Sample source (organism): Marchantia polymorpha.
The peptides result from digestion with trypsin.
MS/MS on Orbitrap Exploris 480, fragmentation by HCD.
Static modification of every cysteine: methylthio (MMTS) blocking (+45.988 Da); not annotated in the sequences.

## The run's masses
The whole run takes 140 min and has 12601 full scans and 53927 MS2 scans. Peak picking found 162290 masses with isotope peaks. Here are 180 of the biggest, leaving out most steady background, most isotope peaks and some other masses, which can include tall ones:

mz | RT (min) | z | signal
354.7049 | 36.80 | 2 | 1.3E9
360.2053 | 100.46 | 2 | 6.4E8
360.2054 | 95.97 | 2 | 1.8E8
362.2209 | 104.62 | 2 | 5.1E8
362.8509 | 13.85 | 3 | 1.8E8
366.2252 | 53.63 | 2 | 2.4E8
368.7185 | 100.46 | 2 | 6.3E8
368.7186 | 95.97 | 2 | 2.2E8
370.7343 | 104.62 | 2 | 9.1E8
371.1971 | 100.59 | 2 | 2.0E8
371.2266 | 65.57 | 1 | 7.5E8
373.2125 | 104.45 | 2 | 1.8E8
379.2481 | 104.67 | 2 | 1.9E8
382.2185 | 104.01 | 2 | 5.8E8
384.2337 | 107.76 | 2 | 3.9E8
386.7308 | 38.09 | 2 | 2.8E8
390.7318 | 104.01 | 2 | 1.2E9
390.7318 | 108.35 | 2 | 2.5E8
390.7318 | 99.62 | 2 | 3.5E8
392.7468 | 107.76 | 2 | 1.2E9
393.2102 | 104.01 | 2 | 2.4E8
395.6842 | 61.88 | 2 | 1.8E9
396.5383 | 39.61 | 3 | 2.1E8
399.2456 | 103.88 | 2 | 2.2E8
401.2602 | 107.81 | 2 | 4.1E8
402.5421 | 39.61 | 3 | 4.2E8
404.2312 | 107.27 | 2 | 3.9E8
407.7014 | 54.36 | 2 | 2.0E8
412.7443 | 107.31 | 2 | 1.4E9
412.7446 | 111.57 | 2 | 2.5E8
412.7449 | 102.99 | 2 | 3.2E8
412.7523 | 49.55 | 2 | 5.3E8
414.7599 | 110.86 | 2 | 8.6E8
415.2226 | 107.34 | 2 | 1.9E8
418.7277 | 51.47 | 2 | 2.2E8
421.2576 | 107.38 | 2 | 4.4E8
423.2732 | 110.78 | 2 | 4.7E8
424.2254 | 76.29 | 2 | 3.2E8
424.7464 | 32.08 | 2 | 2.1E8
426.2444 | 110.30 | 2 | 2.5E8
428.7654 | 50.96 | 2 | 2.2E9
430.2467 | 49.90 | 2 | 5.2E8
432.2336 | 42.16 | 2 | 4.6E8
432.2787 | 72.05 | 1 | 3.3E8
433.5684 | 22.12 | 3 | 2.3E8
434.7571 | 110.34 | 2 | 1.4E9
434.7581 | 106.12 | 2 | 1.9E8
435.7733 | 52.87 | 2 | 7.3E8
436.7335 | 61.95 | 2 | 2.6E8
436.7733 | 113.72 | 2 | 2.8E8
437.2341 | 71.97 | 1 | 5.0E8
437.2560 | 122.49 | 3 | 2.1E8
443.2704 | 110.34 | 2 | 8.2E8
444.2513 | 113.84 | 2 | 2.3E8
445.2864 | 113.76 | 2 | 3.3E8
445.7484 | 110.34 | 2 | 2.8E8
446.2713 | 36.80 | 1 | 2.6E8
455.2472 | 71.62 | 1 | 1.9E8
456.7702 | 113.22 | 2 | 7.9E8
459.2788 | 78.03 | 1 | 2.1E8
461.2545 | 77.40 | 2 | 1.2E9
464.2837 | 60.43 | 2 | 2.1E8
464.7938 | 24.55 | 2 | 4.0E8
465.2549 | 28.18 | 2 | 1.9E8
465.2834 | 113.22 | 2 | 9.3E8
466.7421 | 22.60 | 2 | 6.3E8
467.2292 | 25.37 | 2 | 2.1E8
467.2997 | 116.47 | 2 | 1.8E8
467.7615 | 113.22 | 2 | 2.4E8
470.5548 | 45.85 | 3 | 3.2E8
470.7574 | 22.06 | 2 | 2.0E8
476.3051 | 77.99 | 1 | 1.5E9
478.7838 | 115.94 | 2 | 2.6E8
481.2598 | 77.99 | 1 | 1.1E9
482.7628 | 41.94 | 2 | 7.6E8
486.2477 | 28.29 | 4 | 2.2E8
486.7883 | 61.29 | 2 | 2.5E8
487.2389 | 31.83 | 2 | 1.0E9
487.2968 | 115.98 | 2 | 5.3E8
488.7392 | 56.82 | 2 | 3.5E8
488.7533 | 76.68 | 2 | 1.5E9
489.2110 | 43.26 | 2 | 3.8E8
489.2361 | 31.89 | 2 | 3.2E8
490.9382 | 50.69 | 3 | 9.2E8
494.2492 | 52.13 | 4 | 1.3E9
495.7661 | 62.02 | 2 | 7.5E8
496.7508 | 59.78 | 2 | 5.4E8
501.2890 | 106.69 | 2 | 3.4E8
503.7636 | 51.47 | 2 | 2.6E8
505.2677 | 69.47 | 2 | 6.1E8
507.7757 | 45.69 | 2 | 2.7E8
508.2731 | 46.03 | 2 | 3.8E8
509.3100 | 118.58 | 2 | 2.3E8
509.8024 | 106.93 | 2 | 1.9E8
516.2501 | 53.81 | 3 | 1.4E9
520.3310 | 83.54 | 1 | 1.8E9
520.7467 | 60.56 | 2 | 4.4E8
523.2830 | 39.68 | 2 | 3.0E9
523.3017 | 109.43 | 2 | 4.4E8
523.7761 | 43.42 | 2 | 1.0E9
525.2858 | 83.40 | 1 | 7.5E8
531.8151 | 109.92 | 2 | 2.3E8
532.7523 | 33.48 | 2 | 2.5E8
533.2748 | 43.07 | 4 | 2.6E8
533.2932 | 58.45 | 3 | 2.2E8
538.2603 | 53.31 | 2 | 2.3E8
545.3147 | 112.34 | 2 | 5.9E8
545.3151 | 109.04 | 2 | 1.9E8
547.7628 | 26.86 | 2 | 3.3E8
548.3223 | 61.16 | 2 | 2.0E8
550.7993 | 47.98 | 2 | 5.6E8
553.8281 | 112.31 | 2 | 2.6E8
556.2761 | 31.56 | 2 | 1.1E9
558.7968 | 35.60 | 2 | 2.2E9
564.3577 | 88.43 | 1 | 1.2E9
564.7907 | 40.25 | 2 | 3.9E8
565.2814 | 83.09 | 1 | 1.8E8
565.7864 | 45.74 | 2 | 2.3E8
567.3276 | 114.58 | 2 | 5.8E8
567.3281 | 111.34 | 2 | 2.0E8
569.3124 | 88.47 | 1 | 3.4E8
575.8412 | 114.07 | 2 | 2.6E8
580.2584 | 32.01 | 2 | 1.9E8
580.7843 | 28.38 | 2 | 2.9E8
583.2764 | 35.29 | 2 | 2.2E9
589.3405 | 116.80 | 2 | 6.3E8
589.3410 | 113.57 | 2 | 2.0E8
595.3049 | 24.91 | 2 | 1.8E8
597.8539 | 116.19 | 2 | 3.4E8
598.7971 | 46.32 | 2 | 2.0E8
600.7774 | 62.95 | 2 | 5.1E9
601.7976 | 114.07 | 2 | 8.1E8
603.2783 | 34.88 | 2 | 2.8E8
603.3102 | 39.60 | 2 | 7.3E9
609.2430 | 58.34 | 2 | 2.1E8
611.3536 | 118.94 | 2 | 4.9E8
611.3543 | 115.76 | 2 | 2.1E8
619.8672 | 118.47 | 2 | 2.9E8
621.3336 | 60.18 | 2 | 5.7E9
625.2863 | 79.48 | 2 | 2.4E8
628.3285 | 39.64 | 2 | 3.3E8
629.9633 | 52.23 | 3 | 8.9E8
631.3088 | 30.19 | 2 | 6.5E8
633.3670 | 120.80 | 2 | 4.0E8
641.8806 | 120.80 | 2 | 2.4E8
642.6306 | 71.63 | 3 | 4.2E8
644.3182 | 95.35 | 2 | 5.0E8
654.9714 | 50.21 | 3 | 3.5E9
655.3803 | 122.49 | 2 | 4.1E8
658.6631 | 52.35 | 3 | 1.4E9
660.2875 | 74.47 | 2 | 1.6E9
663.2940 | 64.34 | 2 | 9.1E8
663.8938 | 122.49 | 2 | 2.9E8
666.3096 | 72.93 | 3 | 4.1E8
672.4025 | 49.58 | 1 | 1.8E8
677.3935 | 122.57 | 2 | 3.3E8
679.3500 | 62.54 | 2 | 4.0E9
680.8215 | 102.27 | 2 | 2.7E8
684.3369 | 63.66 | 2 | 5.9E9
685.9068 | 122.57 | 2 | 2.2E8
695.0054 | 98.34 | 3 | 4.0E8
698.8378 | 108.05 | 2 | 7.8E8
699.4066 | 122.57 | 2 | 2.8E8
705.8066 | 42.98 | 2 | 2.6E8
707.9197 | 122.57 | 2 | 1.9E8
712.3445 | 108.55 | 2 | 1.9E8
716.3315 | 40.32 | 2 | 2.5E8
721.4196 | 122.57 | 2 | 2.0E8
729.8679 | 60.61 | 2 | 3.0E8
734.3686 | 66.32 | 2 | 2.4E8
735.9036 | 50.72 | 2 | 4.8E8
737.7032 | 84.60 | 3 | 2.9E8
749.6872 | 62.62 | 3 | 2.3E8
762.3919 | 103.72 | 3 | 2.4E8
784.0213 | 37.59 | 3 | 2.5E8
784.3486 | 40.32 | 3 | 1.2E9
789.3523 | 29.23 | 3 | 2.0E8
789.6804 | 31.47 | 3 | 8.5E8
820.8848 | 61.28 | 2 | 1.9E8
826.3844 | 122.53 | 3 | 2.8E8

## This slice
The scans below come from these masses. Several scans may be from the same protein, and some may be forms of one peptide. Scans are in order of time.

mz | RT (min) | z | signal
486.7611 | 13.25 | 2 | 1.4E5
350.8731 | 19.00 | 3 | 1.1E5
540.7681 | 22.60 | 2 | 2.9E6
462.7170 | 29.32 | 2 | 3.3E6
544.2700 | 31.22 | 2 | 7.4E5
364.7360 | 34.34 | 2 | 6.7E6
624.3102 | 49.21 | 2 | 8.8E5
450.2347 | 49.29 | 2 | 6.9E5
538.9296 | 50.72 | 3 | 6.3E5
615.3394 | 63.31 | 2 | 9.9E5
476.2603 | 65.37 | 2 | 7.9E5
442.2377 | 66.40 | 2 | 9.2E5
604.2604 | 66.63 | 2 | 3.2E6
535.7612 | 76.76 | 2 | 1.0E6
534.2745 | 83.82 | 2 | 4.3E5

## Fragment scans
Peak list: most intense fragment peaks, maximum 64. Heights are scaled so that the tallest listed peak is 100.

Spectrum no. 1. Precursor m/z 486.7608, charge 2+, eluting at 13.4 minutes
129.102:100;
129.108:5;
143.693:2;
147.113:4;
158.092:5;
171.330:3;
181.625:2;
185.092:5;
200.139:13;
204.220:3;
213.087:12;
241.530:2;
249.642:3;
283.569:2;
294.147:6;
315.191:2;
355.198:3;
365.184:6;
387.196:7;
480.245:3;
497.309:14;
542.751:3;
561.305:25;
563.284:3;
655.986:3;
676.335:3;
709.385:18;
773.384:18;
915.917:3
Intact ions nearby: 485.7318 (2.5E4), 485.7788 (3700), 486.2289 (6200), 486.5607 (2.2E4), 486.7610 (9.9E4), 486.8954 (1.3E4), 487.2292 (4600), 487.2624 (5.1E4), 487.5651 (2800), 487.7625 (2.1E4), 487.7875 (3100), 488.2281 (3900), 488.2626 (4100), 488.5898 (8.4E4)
Possible peptides:
  AKPDPVAM[+15.9949]K	99%
From: Uncharacterized protein (AXG93_3217s1810, A0A176VXP9)
Fragment matches:
129.102  y1-H2O
147.113  y1
200.139  b2
294.147  y2
355.198  y7-CH4SO++
365.184  y3
387.196  y7++
480.245  internal PDPVA
497.309  y5-CH4SO
561.305  y5
676.335  y6
709.385  y7-CH4SO
773.384  y7

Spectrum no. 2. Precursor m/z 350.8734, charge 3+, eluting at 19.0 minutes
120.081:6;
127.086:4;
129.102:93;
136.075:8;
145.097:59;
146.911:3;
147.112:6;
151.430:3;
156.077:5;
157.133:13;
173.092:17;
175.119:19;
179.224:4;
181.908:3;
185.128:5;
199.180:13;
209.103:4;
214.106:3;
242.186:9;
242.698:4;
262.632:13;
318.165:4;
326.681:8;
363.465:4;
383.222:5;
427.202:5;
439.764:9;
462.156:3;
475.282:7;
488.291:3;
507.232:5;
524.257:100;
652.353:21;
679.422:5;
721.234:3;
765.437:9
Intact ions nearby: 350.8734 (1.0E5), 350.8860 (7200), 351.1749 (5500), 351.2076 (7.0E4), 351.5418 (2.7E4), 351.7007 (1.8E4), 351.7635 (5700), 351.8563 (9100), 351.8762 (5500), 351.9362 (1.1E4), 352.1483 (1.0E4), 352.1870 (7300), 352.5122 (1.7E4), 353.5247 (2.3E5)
Possible peptides:
  TALLKPHDR	99%
From: Serine hydroxymethyltransferase (AXG93_3384s1220, A0A176WEH5)
Fragment matches:
145.097  a2
157.133  internal AL-CO
173.092  b2
175.119  y1
185.128  internal AL
214.106  y3++
242.186  internal LK
262.632  y4++
318.165  y5-NH3++
326.681  y5++
383.222  y6++
427.202  y3
439.764  y7++
475.282  y8++
507.232  y4-NH3
524.257  y4
652.353  y5
765.437  y6

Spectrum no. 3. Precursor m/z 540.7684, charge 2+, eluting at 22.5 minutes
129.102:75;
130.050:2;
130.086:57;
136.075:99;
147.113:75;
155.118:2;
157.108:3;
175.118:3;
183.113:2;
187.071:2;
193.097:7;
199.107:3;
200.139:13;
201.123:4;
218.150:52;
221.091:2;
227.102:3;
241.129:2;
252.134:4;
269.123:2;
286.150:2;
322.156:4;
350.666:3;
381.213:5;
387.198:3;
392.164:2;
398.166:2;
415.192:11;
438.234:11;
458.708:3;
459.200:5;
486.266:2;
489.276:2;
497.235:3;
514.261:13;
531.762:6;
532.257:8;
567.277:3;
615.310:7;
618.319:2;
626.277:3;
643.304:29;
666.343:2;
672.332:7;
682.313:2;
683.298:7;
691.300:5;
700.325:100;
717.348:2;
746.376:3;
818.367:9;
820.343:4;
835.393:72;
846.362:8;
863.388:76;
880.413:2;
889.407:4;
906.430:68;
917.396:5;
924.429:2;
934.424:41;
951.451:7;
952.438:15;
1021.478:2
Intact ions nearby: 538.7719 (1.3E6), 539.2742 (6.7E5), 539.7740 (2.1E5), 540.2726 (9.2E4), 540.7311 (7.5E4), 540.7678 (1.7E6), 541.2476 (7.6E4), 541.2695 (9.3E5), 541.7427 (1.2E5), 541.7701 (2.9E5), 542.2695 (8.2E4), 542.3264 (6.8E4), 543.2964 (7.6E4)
Possible peptides:
  REEVEGYAK	99%
From: Serine hydroxymethyltransferase (AXG93_3384s1220, A0A176WEH5)
Fragment matches:
129.102  y1-H2O
130.086  y1-NH3
136.075  Y immonium
147.113  y1
187.071  internal EG
193.097  internal GY-CO
200.139  y2-H2O
201.123  y2-NH3
218.150  y2
221.091  internal GY
269.123  b2-NH3
286.150  b2
322.156  b5++
350.666  b6++
381.213  y3
387.198  a3
398.166  b3-NH3
415.192  b3
438.234  y4
458.708  b8-H2O++
459.200  b8-NH3++
486.266  a4
497.235  b4-NH3
514.261  b4
531.762  parent-H2O++
532.257  parent-NH3++
567.277  y5
615.310  a5
626.277  b5-NH3
643.304  b5
666.343  y6
672.332  a6
682.313  b6-H2O
683.298  b6-NH3
700.325  b6
835.393  a7
846.362  b7-NH3
863.388  b7
906.430  a8
917.396  b8-NH3
924.429  y8
934.424  b8

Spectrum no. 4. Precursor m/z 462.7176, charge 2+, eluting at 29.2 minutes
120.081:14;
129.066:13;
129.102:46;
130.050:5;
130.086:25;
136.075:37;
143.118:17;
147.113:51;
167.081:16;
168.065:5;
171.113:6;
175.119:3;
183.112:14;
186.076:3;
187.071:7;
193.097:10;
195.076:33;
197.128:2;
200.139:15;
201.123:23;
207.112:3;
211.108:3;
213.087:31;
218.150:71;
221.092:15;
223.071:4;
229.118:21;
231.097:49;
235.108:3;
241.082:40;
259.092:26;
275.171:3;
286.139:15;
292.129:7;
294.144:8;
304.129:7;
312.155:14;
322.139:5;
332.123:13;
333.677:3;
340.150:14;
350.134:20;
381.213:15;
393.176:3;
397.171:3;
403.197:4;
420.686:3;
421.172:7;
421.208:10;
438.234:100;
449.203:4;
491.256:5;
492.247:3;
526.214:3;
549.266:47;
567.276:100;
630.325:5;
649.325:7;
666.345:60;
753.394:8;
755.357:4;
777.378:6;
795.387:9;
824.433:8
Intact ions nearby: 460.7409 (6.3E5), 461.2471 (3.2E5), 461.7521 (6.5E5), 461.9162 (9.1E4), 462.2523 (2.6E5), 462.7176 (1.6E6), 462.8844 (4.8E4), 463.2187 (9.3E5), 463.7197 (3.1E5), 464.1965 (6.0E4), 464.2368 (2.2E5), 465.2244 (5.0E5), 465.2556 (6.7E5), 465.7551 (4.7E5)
Relative to scan 3, the neutral mass is about 156.10 Da lighter. The peaks in common include scan 3's y1, y2, y3, y4, y5 and y6. Shifted by that mass: that scan's b3 to 259.092 (b2 here).
Possible peptides:
  EEVEGYAK	99%
From: Serine hydroxymethyltransferase (AXG93_3384s1220, A0A176WEH5)
Fragment matches:
129.102  y1-H2O
130.086  y1-NH3
136.075  Y immonium
147.113  y1
187.071  internal EG
193.097  internal GY-CO
200.139  y2-H2O
201.123  y2-NH3
207.112  internal YA-CO
211.108  y4-NH3++
218.150  y2
221.092  internal GY
229.118  internal EV
231.097  a2
235.108  internal YA
241.082  b2-H2O
259.092  b2
286.139  internal VEG
292.129  internal GYA
332.123  internal EGY-H2O
333.677  y6++
340.150  b3-H2O
350.134  internal EGY
381.213  y3
421.172  internal EGYA
421.208  y4-NH3
438.234  y4
449.203  internal VEGY
526.214  b5-H2O
549.266  y5-H2O
567.276  y5
649.325  y6-NH3
666.345  y6
777.378  y7-H2O
795.387  y7

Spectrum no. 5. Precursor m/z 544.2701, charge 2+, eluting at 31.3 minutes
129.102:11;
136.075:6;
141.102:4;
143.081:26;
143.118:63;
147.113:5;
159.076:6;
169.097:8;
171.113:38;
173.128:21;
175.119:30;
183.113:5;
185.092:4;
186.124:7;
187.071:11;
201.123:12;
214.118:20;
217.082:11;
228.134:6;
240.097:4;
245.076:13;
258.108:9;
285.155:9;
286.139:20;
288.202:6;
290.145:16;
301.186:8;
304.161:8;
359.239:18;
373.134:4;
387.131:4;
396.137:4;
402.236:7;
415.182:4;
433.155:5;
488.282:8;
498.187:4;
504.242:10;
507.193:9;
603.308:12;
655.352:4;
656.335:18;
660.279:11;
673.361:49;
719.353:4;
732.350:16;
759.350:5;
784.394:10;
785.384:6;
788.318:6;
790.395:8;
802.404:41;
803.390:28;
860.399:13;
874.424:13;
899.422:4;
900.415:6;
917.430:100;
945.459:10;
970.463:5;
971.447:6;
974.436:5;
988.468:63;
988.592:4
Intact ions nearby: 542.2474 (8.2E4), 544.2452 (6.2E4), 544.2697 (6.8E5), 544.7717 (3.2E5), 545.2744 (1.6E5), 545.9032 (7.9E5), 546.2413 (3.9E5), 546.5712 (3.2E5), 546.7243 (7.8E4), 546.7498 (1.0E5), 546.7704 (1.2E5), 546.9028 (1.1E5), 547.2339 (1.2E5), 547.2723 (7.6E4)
Possible peptides:
  VADEQGEALR	99%
From: DUF7798 domain-containing protein (AXG93_2651s1210, A0A176WKM9)
Fragment matches:
143.118  a2
159.076  internal AD-CO
171.113  b2
175.119  y1
187.071  internal AD
217.082  internal DE-CO
240.097  internal EQ-H2O
245.076  internal DE
258.108  internal EQ
286.139  b3
288.202  y2
359.239  y3
373.134  internal DEQ
415.182  b4
488.282  y4
655.352  y6-H2O
656.335  y6-NH3
673.361  y6
784.394  y7-H2O
785.384  y7-NH3
802.404  y7
899.422  y8-H2O
917.430  y8
970.463  y9-H2O
971.447  y9-NH3
988.468  y9

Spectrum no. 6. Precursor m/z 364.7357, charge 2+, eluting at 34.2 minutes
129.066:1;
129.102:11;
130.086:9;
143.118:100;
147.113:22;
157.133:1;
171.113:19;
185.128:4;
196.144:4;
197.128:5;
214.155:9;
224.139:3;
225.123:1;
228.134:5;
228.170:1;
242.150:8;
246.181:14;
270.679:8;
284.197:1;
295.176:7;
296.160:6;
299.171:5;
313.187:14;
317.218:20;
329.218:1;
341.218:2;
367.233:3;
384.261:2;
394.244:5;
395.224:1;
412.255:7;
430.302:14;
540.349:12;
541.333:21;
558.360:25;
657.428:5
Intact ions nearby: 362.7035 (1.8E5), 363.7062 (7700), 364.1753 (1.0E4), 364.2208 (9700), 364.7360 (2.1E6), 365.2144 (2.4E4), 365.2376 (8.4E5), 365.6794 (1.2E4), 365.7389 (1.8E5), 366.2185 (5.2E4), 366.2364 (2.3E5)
Possible peptides:
  AVQIAVK	99%
From: Serine hydroxymethyltransferase (AXG93_3384s1220, A0A176WEH5)
Fragment matches:
129.102  y1-H2O
130.086  y1-NH3
143.118  a2
147.113  y1
157.133  internal IA-CO
171.113  b2
185.128  internal IA
214.155  internal QI-CO
228.134  internal VQ
228.170  y2-H2O
242.150  internal QI
246.181  y2
284.197  internal IAV
299.171  b3
313.187  internal QIA
317.218  y3
329.218  y6++
341.218  internal VQI
384.261  a4
394.244  b4-H2O
395.224  b4-NH3
412.255  b4
430.302  y4
541.333  y5-NH3
558.360  y5
657.428  y6

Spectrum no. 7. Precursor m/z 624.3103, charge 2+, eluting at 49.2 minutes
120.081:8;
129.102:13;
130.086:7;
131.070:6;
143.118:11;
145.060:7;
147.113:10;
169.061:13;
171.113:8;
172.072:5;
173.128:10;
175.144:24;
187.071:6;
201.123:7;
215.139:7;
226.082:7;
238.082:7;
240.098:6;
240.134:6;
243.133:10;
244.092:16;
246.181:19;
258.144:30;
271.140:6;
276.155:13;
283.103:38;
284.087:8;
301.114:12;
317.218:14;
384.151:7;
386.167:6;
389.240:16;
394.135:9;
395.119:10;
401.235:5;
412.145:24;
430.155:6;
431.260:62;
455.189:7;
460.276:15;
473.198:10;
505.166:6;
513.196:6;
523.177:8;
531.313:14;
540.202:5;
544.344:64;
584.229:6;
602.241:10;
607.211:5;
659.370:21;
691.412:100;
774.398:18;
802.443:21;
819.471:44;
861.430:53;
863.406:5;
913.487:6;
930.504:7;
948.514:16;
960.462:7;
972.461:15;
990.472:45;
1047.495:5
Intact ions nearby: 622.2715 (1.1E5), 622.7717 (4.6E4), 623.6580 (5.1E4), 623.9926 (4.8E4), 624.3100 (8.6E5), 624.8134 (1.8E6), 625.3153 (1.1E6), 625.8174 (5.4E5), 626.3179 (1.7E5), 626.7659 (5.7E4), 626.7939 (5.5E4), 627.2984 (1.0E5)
Possible peptides:
  SGIESDGAAAIEK	99%
From: DUF7798 domain-containing protein (AXG93_2651s1210, A0A176WKM9)
Fragment matches:
129.102  y1-H2O
130.086  y1-NH3
145.060  b2
147.113  y1
240.134  b3-H2O
244.092  internal DGA
258.144  b3
271.140  internal GAAA
276.155  y2
389.240  y3
460.276  y4
531.313  y5
659.370  y7
774.398  y8
861.430  y9
972.461  b11
990.472  y10

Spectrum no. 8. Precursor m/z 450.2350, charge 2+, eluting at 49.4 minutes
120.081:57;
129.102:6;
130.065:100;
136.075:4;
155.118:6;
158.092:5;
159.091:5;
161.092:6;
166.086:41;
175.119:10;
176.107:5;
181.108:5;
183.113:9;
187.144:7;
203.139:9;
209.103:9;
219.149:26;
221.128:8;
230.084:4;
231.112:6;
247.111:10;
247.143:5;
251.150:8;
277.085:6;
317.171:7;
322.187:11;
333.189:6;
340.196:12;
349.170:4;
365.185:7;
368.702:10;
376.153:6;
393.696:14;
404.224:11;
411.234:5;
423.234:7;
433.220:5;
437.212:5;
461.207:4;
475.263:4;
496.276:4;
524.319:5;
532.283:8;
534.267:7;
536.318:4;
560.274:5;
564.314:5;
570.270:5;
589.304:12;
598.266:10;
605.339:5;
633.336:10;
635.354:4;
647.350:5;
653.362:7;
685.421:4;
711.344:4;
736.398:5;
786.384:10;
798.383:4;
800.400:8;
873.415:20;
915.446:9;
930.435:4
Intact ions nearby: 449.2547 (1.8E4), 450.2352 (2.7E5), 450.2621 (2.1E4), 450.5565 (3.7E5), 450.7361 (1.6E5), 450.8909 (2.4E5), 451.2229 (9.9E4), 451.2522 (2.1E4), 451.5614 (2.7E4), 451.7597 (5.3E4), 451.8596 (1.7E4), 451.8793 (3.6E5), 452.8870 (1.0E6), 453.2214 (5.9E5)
Possible peptides:
  VM[+15.9949]ELAHIA	90%
From: Serine hydroxymethyltransferase (AXG93_3384s1220, A0A176WEH5)
Fragment matches:
183.113  b2-CH4SO
203.139  y2
247.111  b2
322.187  y3-H2O
340.196  y3
349.170  b6++
376.153  b3
411.234  y4
496.276  b5-CH4SO
524.319  y5
532.283  a5
560.274  b5
633.336  b6-CH4SO
635.354  y6-H2O
653.362  y6
736.398  y7-CH4SO
800.400  y7

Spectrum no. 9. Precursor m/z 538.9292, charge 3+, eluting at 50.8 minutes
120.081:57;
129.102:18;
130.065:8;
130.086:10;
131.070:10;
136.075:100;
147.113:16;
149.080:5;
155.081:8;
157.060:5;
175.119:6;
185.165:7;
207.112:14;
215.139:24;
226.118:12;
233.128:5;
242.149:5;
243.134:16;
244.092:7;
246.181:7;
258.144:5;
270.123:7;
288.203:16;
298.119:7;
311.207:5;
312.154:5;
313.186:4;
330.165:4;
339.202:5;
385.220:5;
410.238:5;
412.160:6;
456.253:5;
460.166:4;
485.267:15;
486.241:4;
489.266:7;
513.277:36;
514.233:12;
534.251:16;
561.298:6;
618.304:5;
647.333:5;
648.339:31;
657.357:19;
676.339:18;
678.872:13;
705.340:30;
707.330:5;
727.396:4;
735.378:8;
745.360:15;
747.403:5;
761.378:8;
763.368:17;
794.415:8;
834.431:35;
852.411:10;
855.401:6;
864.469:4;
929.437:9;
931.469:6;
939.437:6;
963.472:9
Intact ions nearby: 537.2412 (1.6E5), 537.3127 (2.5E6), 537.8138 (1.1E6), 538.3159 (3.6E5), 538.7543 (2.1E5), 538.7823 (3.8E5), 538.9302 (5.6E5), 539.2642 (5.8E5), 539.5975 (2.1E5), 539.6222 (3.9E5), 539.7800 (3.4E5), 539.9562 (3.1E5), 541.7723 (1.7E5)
Possible peptides:
  RVEAGYSFSENEVK	99%
From: DUF7798 domain-containing protein (AXG93_2651s1210, A0A176WKM9)
Fragment matches:
120.081  b2-NH3++
129.102  y1-H2O
130.086  y1-NH3
136.075  Y immonium
147.113  y1
244.092  internal EN
246.181  y2
385.220  b3
456.253  b4
460.166  internal SENE
489.266  y4
513.277  b5
618.304  y5
676.339  b6
705.340  y6
735.378  a7
745.360  b7-H2O
763.368  b7
852.411  y7
939.437  y8

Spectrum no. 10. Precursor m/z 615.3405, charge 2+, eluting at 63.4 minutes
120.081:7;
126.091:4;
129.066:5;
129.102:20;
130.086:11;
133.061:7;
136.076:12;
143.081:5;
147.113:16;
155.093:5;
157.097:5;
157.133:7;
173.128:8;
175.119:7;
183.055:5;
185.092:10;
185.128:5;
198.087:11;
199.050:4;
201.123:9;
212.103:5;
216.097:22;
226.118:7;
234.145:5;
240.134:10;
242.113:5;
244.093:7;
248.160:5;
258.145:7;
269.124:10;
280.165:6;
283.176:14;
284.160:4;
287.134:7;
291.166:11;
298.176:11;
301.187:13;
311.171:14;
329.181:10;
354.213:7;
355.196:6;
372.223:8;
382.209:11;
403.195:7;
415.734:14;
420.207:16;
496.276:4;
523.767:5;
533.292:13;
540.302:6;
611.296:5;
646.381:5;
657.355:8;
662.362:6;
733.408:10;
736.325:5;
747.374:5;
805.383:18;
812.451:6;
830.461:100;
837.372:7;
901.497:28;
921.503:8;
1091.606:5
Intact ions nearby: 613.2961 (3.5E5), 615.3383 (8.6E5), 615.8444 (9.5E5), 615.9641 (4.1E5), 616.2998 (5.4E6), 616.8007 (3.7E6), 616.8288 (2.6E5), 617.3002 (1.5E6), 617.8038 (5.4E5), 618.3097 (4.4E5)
Possible peptides:
  AGSLAPSIIEGSK	99%
From: DUF7798 domain-containing protein (AXG93_2651s1210, A0A176WKM9)
Fragment matches:
129.066  b2
129.102  y1-H2O
130.086  y1-NH3
147.113  y1
157.097  internal PS-CO
157.133  internal LA-CO
173.128  internal SL-CO
185.092  internal PS
185.128  internal LA
198.087  b3-H2O
201.123  internal SL
216.097  b3
234.145  y2
240.134  internal GSL-H2O
258.145  internal GSL
280.165  internal PSI-H2O
291.166  y3
298.176  internal PSI
301.187  a4
311.171  b4-H2O
329.181  b4
382.209  b5-H2O
415.734  y8++
420.207  y4
533.292  y5
540.302  internal PSIIE
646.381  y6
733.408  y7
812.451  y8-H2O
830.461  y8
901.497  y9
921.503  b10-H2O

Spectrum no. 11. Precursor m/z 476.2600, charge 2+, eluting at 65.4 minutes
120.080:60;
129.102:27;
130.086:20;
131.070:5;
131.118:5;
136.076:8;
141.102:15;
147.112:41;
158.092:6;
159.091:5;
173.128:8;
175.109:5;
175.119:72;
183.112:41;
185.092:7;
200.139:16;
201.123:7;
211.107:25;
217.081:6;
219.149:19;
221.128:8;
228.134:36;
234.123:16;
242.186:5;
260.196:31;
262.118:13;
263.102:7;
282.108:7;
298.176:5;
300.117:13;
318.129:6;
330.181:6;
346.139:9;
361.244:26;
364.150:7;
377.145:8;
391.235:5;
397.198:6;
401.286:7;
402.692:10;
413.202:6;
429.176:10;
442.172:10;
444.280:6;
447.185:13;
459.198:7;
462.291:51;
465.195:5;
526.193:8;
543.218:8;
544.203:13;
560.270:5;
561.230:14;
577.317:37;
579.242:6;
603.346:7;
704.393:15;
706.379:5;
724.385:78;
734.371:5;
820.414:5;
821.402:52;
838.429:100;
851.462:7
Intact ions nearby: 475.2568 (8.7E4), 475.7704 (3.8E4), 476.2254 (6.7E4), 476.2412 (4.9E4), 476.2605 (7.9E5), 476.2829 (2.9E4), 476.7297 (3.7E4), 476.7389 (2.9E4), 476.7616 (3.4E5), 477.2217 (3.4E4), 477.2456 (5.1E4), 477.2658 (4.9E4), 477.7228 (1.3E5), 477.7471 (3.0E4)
Possible peptides:
  INFDTTLK	99%
From: DUF7798 domain-containing protein (AXG93_2651s1210, A0A176WKM9)
Fragment matches:
120.080  F immonium
129.102  y1-H2O
130.086  y1-NH3
147.112  y1
200.139  a2
211.107  b2-NH3
217.081  internal DT
228.134  b2
234.123  internal NF-CO
242.186  y2-H2O
260.196  y2
262.118  internal NF
263.102  internal FD
300.117  internal DTT-H2O
318.129  internal DTT
346.139  internal FDT-H2O
361.244  y3
364.150  internal FDT
377.145  internal NFD
444.280  y4-H2O
462.291  y4
465.195  internal FDTT
577.317  y5
706.379  y6-H2O
724.385  y6
820.414  y7-H2O
821.402  y7-NH3
838.429  y7

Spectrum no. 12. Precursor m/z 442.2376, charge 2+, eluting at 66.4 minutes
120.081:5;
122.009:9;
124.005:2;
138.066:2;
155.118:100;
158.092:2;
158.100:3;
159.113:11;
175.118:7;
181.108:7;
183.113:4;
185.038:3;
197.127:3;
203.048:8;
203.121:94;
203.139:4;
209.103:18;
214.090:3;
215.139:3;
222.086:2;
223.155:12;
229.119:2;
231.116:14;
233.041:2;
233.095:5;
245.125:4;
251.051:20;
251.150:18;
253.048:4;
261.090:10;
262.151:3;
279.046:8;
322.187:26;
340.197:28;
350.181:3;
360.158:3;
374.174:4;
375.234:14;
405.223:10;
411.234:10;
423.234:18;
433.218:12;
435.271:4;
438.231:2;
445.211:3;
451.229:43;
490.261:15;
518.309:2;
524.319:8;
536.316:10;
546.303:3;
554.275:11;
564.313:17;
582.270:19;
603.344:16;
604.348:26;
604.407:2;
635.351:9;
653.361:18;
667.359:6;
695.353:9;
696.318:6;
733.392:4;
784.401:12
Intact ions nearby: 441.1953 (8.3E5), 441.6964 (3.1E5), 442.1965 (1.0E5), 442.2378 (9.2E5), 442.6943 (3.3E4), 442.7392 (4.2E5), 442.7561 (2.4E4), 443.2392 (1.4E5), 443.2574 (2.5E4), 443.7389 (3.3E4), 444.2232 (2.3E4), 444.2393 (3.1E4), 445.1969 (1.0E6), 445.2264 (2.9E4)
Relative to scan 8, the neutral mass is about 15.99 Da lighter. Shared peaks include that scan's y2, y3, y4, y5 and y6. Shifted by that mass: that scan's b2 to 231.116, b3 to 360.158, y7 to 784.401.
Possible peptides:
  VMELAHIA	99%
From: Serine hydroxymethyltransferase (AXG93_3384s1220, A0A176WEH5)
Fragment matches:
203.121  a2
203.139  y2
231.116  b2
322.187  y3-H2O
340.197  y3
360.158  b3
374.174  internal MEL
411.234  y4
435.271  internal LAHI
445.211  internal MELA
451.229  internal ELAH
524.319  y5
635.351  y6-H2O
653.361  y6
784.401  y7

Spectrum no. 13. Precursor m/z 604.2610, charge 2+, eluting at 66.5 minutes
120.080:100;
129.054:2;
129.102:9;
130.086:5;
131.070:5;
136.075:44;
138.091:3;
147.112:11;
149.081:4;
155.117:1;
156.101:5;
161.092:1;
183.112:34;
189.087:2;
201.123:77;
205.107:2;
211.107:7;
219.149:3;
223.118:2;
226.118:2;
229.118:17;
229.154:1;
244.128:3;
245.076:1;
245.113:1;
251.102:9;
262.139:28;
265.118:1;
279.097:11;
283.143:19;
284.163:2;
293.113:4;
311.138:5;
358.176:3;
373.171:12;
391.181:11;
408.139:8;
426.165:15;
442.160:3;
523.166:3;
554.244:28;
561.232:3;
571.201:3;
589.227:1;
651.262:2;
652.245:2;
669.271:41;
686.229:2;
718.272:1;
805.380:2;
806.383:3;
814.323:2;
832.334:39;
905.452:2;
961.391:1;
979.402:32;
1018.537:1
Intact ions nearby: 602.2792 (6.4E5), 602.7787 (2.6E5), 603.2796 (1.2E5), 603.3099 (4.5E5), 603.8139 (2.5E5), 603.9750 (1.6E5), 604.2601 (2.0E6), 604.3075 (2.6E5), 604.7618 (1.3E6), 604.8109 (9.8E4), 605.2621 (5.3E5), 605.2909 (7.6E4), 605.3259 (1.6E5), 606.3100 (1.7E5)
Possible peptides:
  EVFYDYEDK	99%
From: Serine hydroxymethyltransferase (AXG93_3384s1220, A0A176WEH5)
Fragment matches:
120.080  F immonium
129.102  y1-H2O
130.086  y1-NH3
136.075  Y immonium
147.112  y1
201.123  a2
211.107  b2-H2O
229.118  b2
244.128  y2-H2O
245.076  internal ED
245.113  y2-NH3
251.102  internal YD-CO
262.139  y2
265.118  internal YE-CO
279.097  internal YD
283.143  internal FY-CO
293.113  internal YE
311.138  internal FY
358.176  b3-H2O
373.171  y3-H2O
391.181  y3
408.139  internal DYE
426.165  internal FYD
442.160  internal YDY
523.166  internal DYED
554.244  y4
571.201  internal YDYE
589.227  internal FYDY
651.262  y5-H2O
652.245  y5-NH3
669.271  y5
814.323  y6-H2O
832.334  y6
961.391  y7-H2O
979.402  y7

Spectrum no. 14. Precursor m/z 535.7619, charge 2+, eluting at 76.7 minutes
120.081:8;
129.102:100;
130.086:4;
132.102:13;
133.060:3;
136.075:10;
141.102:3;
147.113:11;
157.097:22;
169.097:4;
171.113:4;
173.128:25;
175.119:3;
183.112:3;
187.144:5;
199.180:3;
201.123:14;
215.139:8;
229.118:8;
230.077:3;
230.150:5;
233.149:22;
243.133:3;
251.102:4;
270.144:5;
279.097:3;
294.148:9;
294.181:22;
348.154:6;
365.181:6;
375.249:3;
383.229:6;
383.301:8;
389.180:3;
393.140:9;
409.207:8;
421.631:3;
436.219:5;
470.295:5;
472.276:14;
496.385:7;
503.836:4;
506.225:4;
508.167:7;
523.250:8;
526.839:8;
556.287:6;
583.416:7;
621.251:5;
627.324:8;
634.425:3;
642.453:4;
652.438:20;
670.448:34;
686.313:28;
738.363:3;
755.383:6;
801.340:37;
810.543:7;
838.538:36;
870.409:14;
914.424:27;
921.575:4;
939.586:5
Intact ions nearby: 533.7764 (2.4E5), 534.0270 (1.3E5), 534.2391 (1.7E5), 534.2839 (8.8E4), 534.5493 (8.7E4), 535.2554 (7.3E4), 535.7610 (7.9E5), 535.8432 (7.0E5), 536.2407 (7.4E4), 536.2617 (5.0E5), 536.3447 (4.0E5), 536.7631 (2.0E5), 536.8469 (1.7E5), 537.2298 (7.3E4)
Possible peptides:
  GVLDYNDFK	99%
From: Uncharacterized protein (AXG93_3217s1810, A0A176VXP9)
Fragment matches:
120.081  F immonium
129.102  a2
130.086  y1-NH3
136.075  Y immonium
147.113  y1
157.097  b2
201.123  internal LD-CO
229.118  internal LD
230.077  internal ND
251.102  internal DY-CO
279.097  internal DY
294.181  y2
393.140  internal DYN
409.207  y3
506.225  y4-NH3
508.167  internal DYND
523.250  y4
686.313  y5
801.340  y6
914.424  y7

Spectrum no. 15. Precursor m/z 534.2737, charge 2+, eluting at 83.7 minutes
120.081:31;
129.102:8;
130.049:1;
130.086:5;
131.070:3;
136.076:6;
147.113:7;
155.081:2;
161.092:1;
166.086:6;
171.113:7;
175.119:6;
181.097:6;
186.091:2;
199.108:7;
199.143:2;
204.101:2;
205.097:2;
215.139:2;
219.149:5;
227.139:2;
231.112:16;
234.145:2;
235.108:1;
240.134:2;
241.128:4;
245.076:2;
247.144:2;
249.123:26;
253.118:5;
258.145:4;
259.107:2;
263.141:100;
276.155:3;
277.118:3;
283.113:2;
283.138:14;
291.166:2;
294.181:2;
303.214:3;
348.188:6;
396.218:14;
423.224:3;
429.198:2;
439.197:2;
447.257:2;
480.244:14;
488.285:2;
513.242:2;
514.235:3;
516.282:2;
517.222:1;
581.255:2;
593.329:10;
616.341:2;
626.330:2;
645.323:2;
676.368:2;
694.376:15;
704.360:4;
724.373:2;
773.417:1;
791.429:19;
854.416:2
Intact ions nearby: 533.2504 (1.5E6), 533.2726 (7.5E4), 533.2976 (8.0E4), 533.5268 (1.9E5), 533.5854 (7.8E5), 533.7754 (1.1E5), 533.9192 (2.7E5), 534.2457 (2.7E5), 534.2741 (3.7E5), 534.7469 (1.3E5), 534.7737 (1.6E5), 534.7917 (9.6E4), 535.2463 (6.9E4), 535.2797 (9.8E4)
Possible peptides:
  EFPTIGFEK	99%
From: Serine hydroxymethyltransferase (AXG93_3384s1220, A0A176WEH5)
Fragment matches:
120.081  F immonium
129.102  y1-H2O
130.086  y1-NH3
147.113  y1
249.123  a2
258.145  y2-H2O
259.107  b2-H2O
276.155  y2
277.118  b2
396.218  y7++
423.224  y3
480.244  y4
516.282  internal PTIGF
593.329  y5
645.323  b6
676.368  y6-H2O
694.376  y6
773.417  y7-H2O
791.429  y7

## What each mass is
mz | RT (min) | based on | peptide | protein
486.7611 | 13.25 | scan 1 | AKPDPVAM[+15.9949]K | Uncharacterized protein (A0A176VXP9)
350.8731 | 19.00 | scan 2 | TALLKPHDR | Serine hydroxymethyltransferase (A0A176WEH5)
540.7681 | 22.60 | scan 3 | REEVEGYAK | Serine hydroxymethyltransferase (A0A176WEH5)
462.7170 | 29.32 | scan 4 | EEVEGYAK | Serine hydroxymethyltransferase (A0A176WEH5)
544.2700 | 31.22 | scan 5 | VADEQGEALR | DUF7798 domain-containing protein (A0A176WKM9)
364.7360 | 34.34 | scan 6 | AVQIAVK | Serine hydroxymethyltransferase (A0A176WEH5)
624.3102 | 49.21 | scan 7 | SGIESDGAAAIEK | DUF7798 domain-containing protein (A0A176WKM9)
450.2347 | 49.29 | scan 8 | VM[+15.9949]ELAHIA | Serine hydroxymethyltransferase (A0A176WEH5)
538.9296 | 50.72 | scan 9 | RVEAGYSFSENEVK | DUF7798 domain-containing protein (A0A176WKM9)
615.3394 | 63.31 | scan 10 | AGSLAPSIIEGSK | DUF7798 domain-containing protein (A0A176WKM9)
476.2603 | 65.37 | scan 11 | INFDTTLK | DUF7798 domain-containing protein (A0A176WKM9)
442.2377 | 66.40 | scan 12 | VMELAHIA | Serine hydroxymethyltransferase (A0A176WEH5)
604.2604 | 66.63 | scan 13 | EVFYDYEDK | Serine hydroxymethyltransferase (A0A176WEH5)
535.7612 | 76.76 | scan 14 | GVLDYNDFK | Uncharacterized protein (A0A176VXP9)
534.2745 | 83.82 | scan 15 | EFPTIGFEK | Serine hydroxymethyltransferase (A0A176WEH5)

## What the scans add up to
- Scans 1 and 14: 2 peptides of Uncharacterized protein (AXG93_3217s1810, A0A176VXP9). These scans cover residues 377-385 and 589-597 of its 817 residues.
- Scans 2, 3, 4, 6, 8, 12, 13 and 15: 7 peptides of Serine hydroxymethyltransferase (AXG93_3384s1220, A0A176WEH5). These scans cover residues 165-173, 318-326, 411-418, 463-469 and 500-517 of its 524 residues.
- Scans 5, 7, 9, 10 and 11: 5 peptides of DUF7798 domain-containing protein (AXG93_2651s1210, A0A176WKM9). These scans cover residues 189-201, 294-301, 322-335, 470-479 and 497-509 of its 528 residues.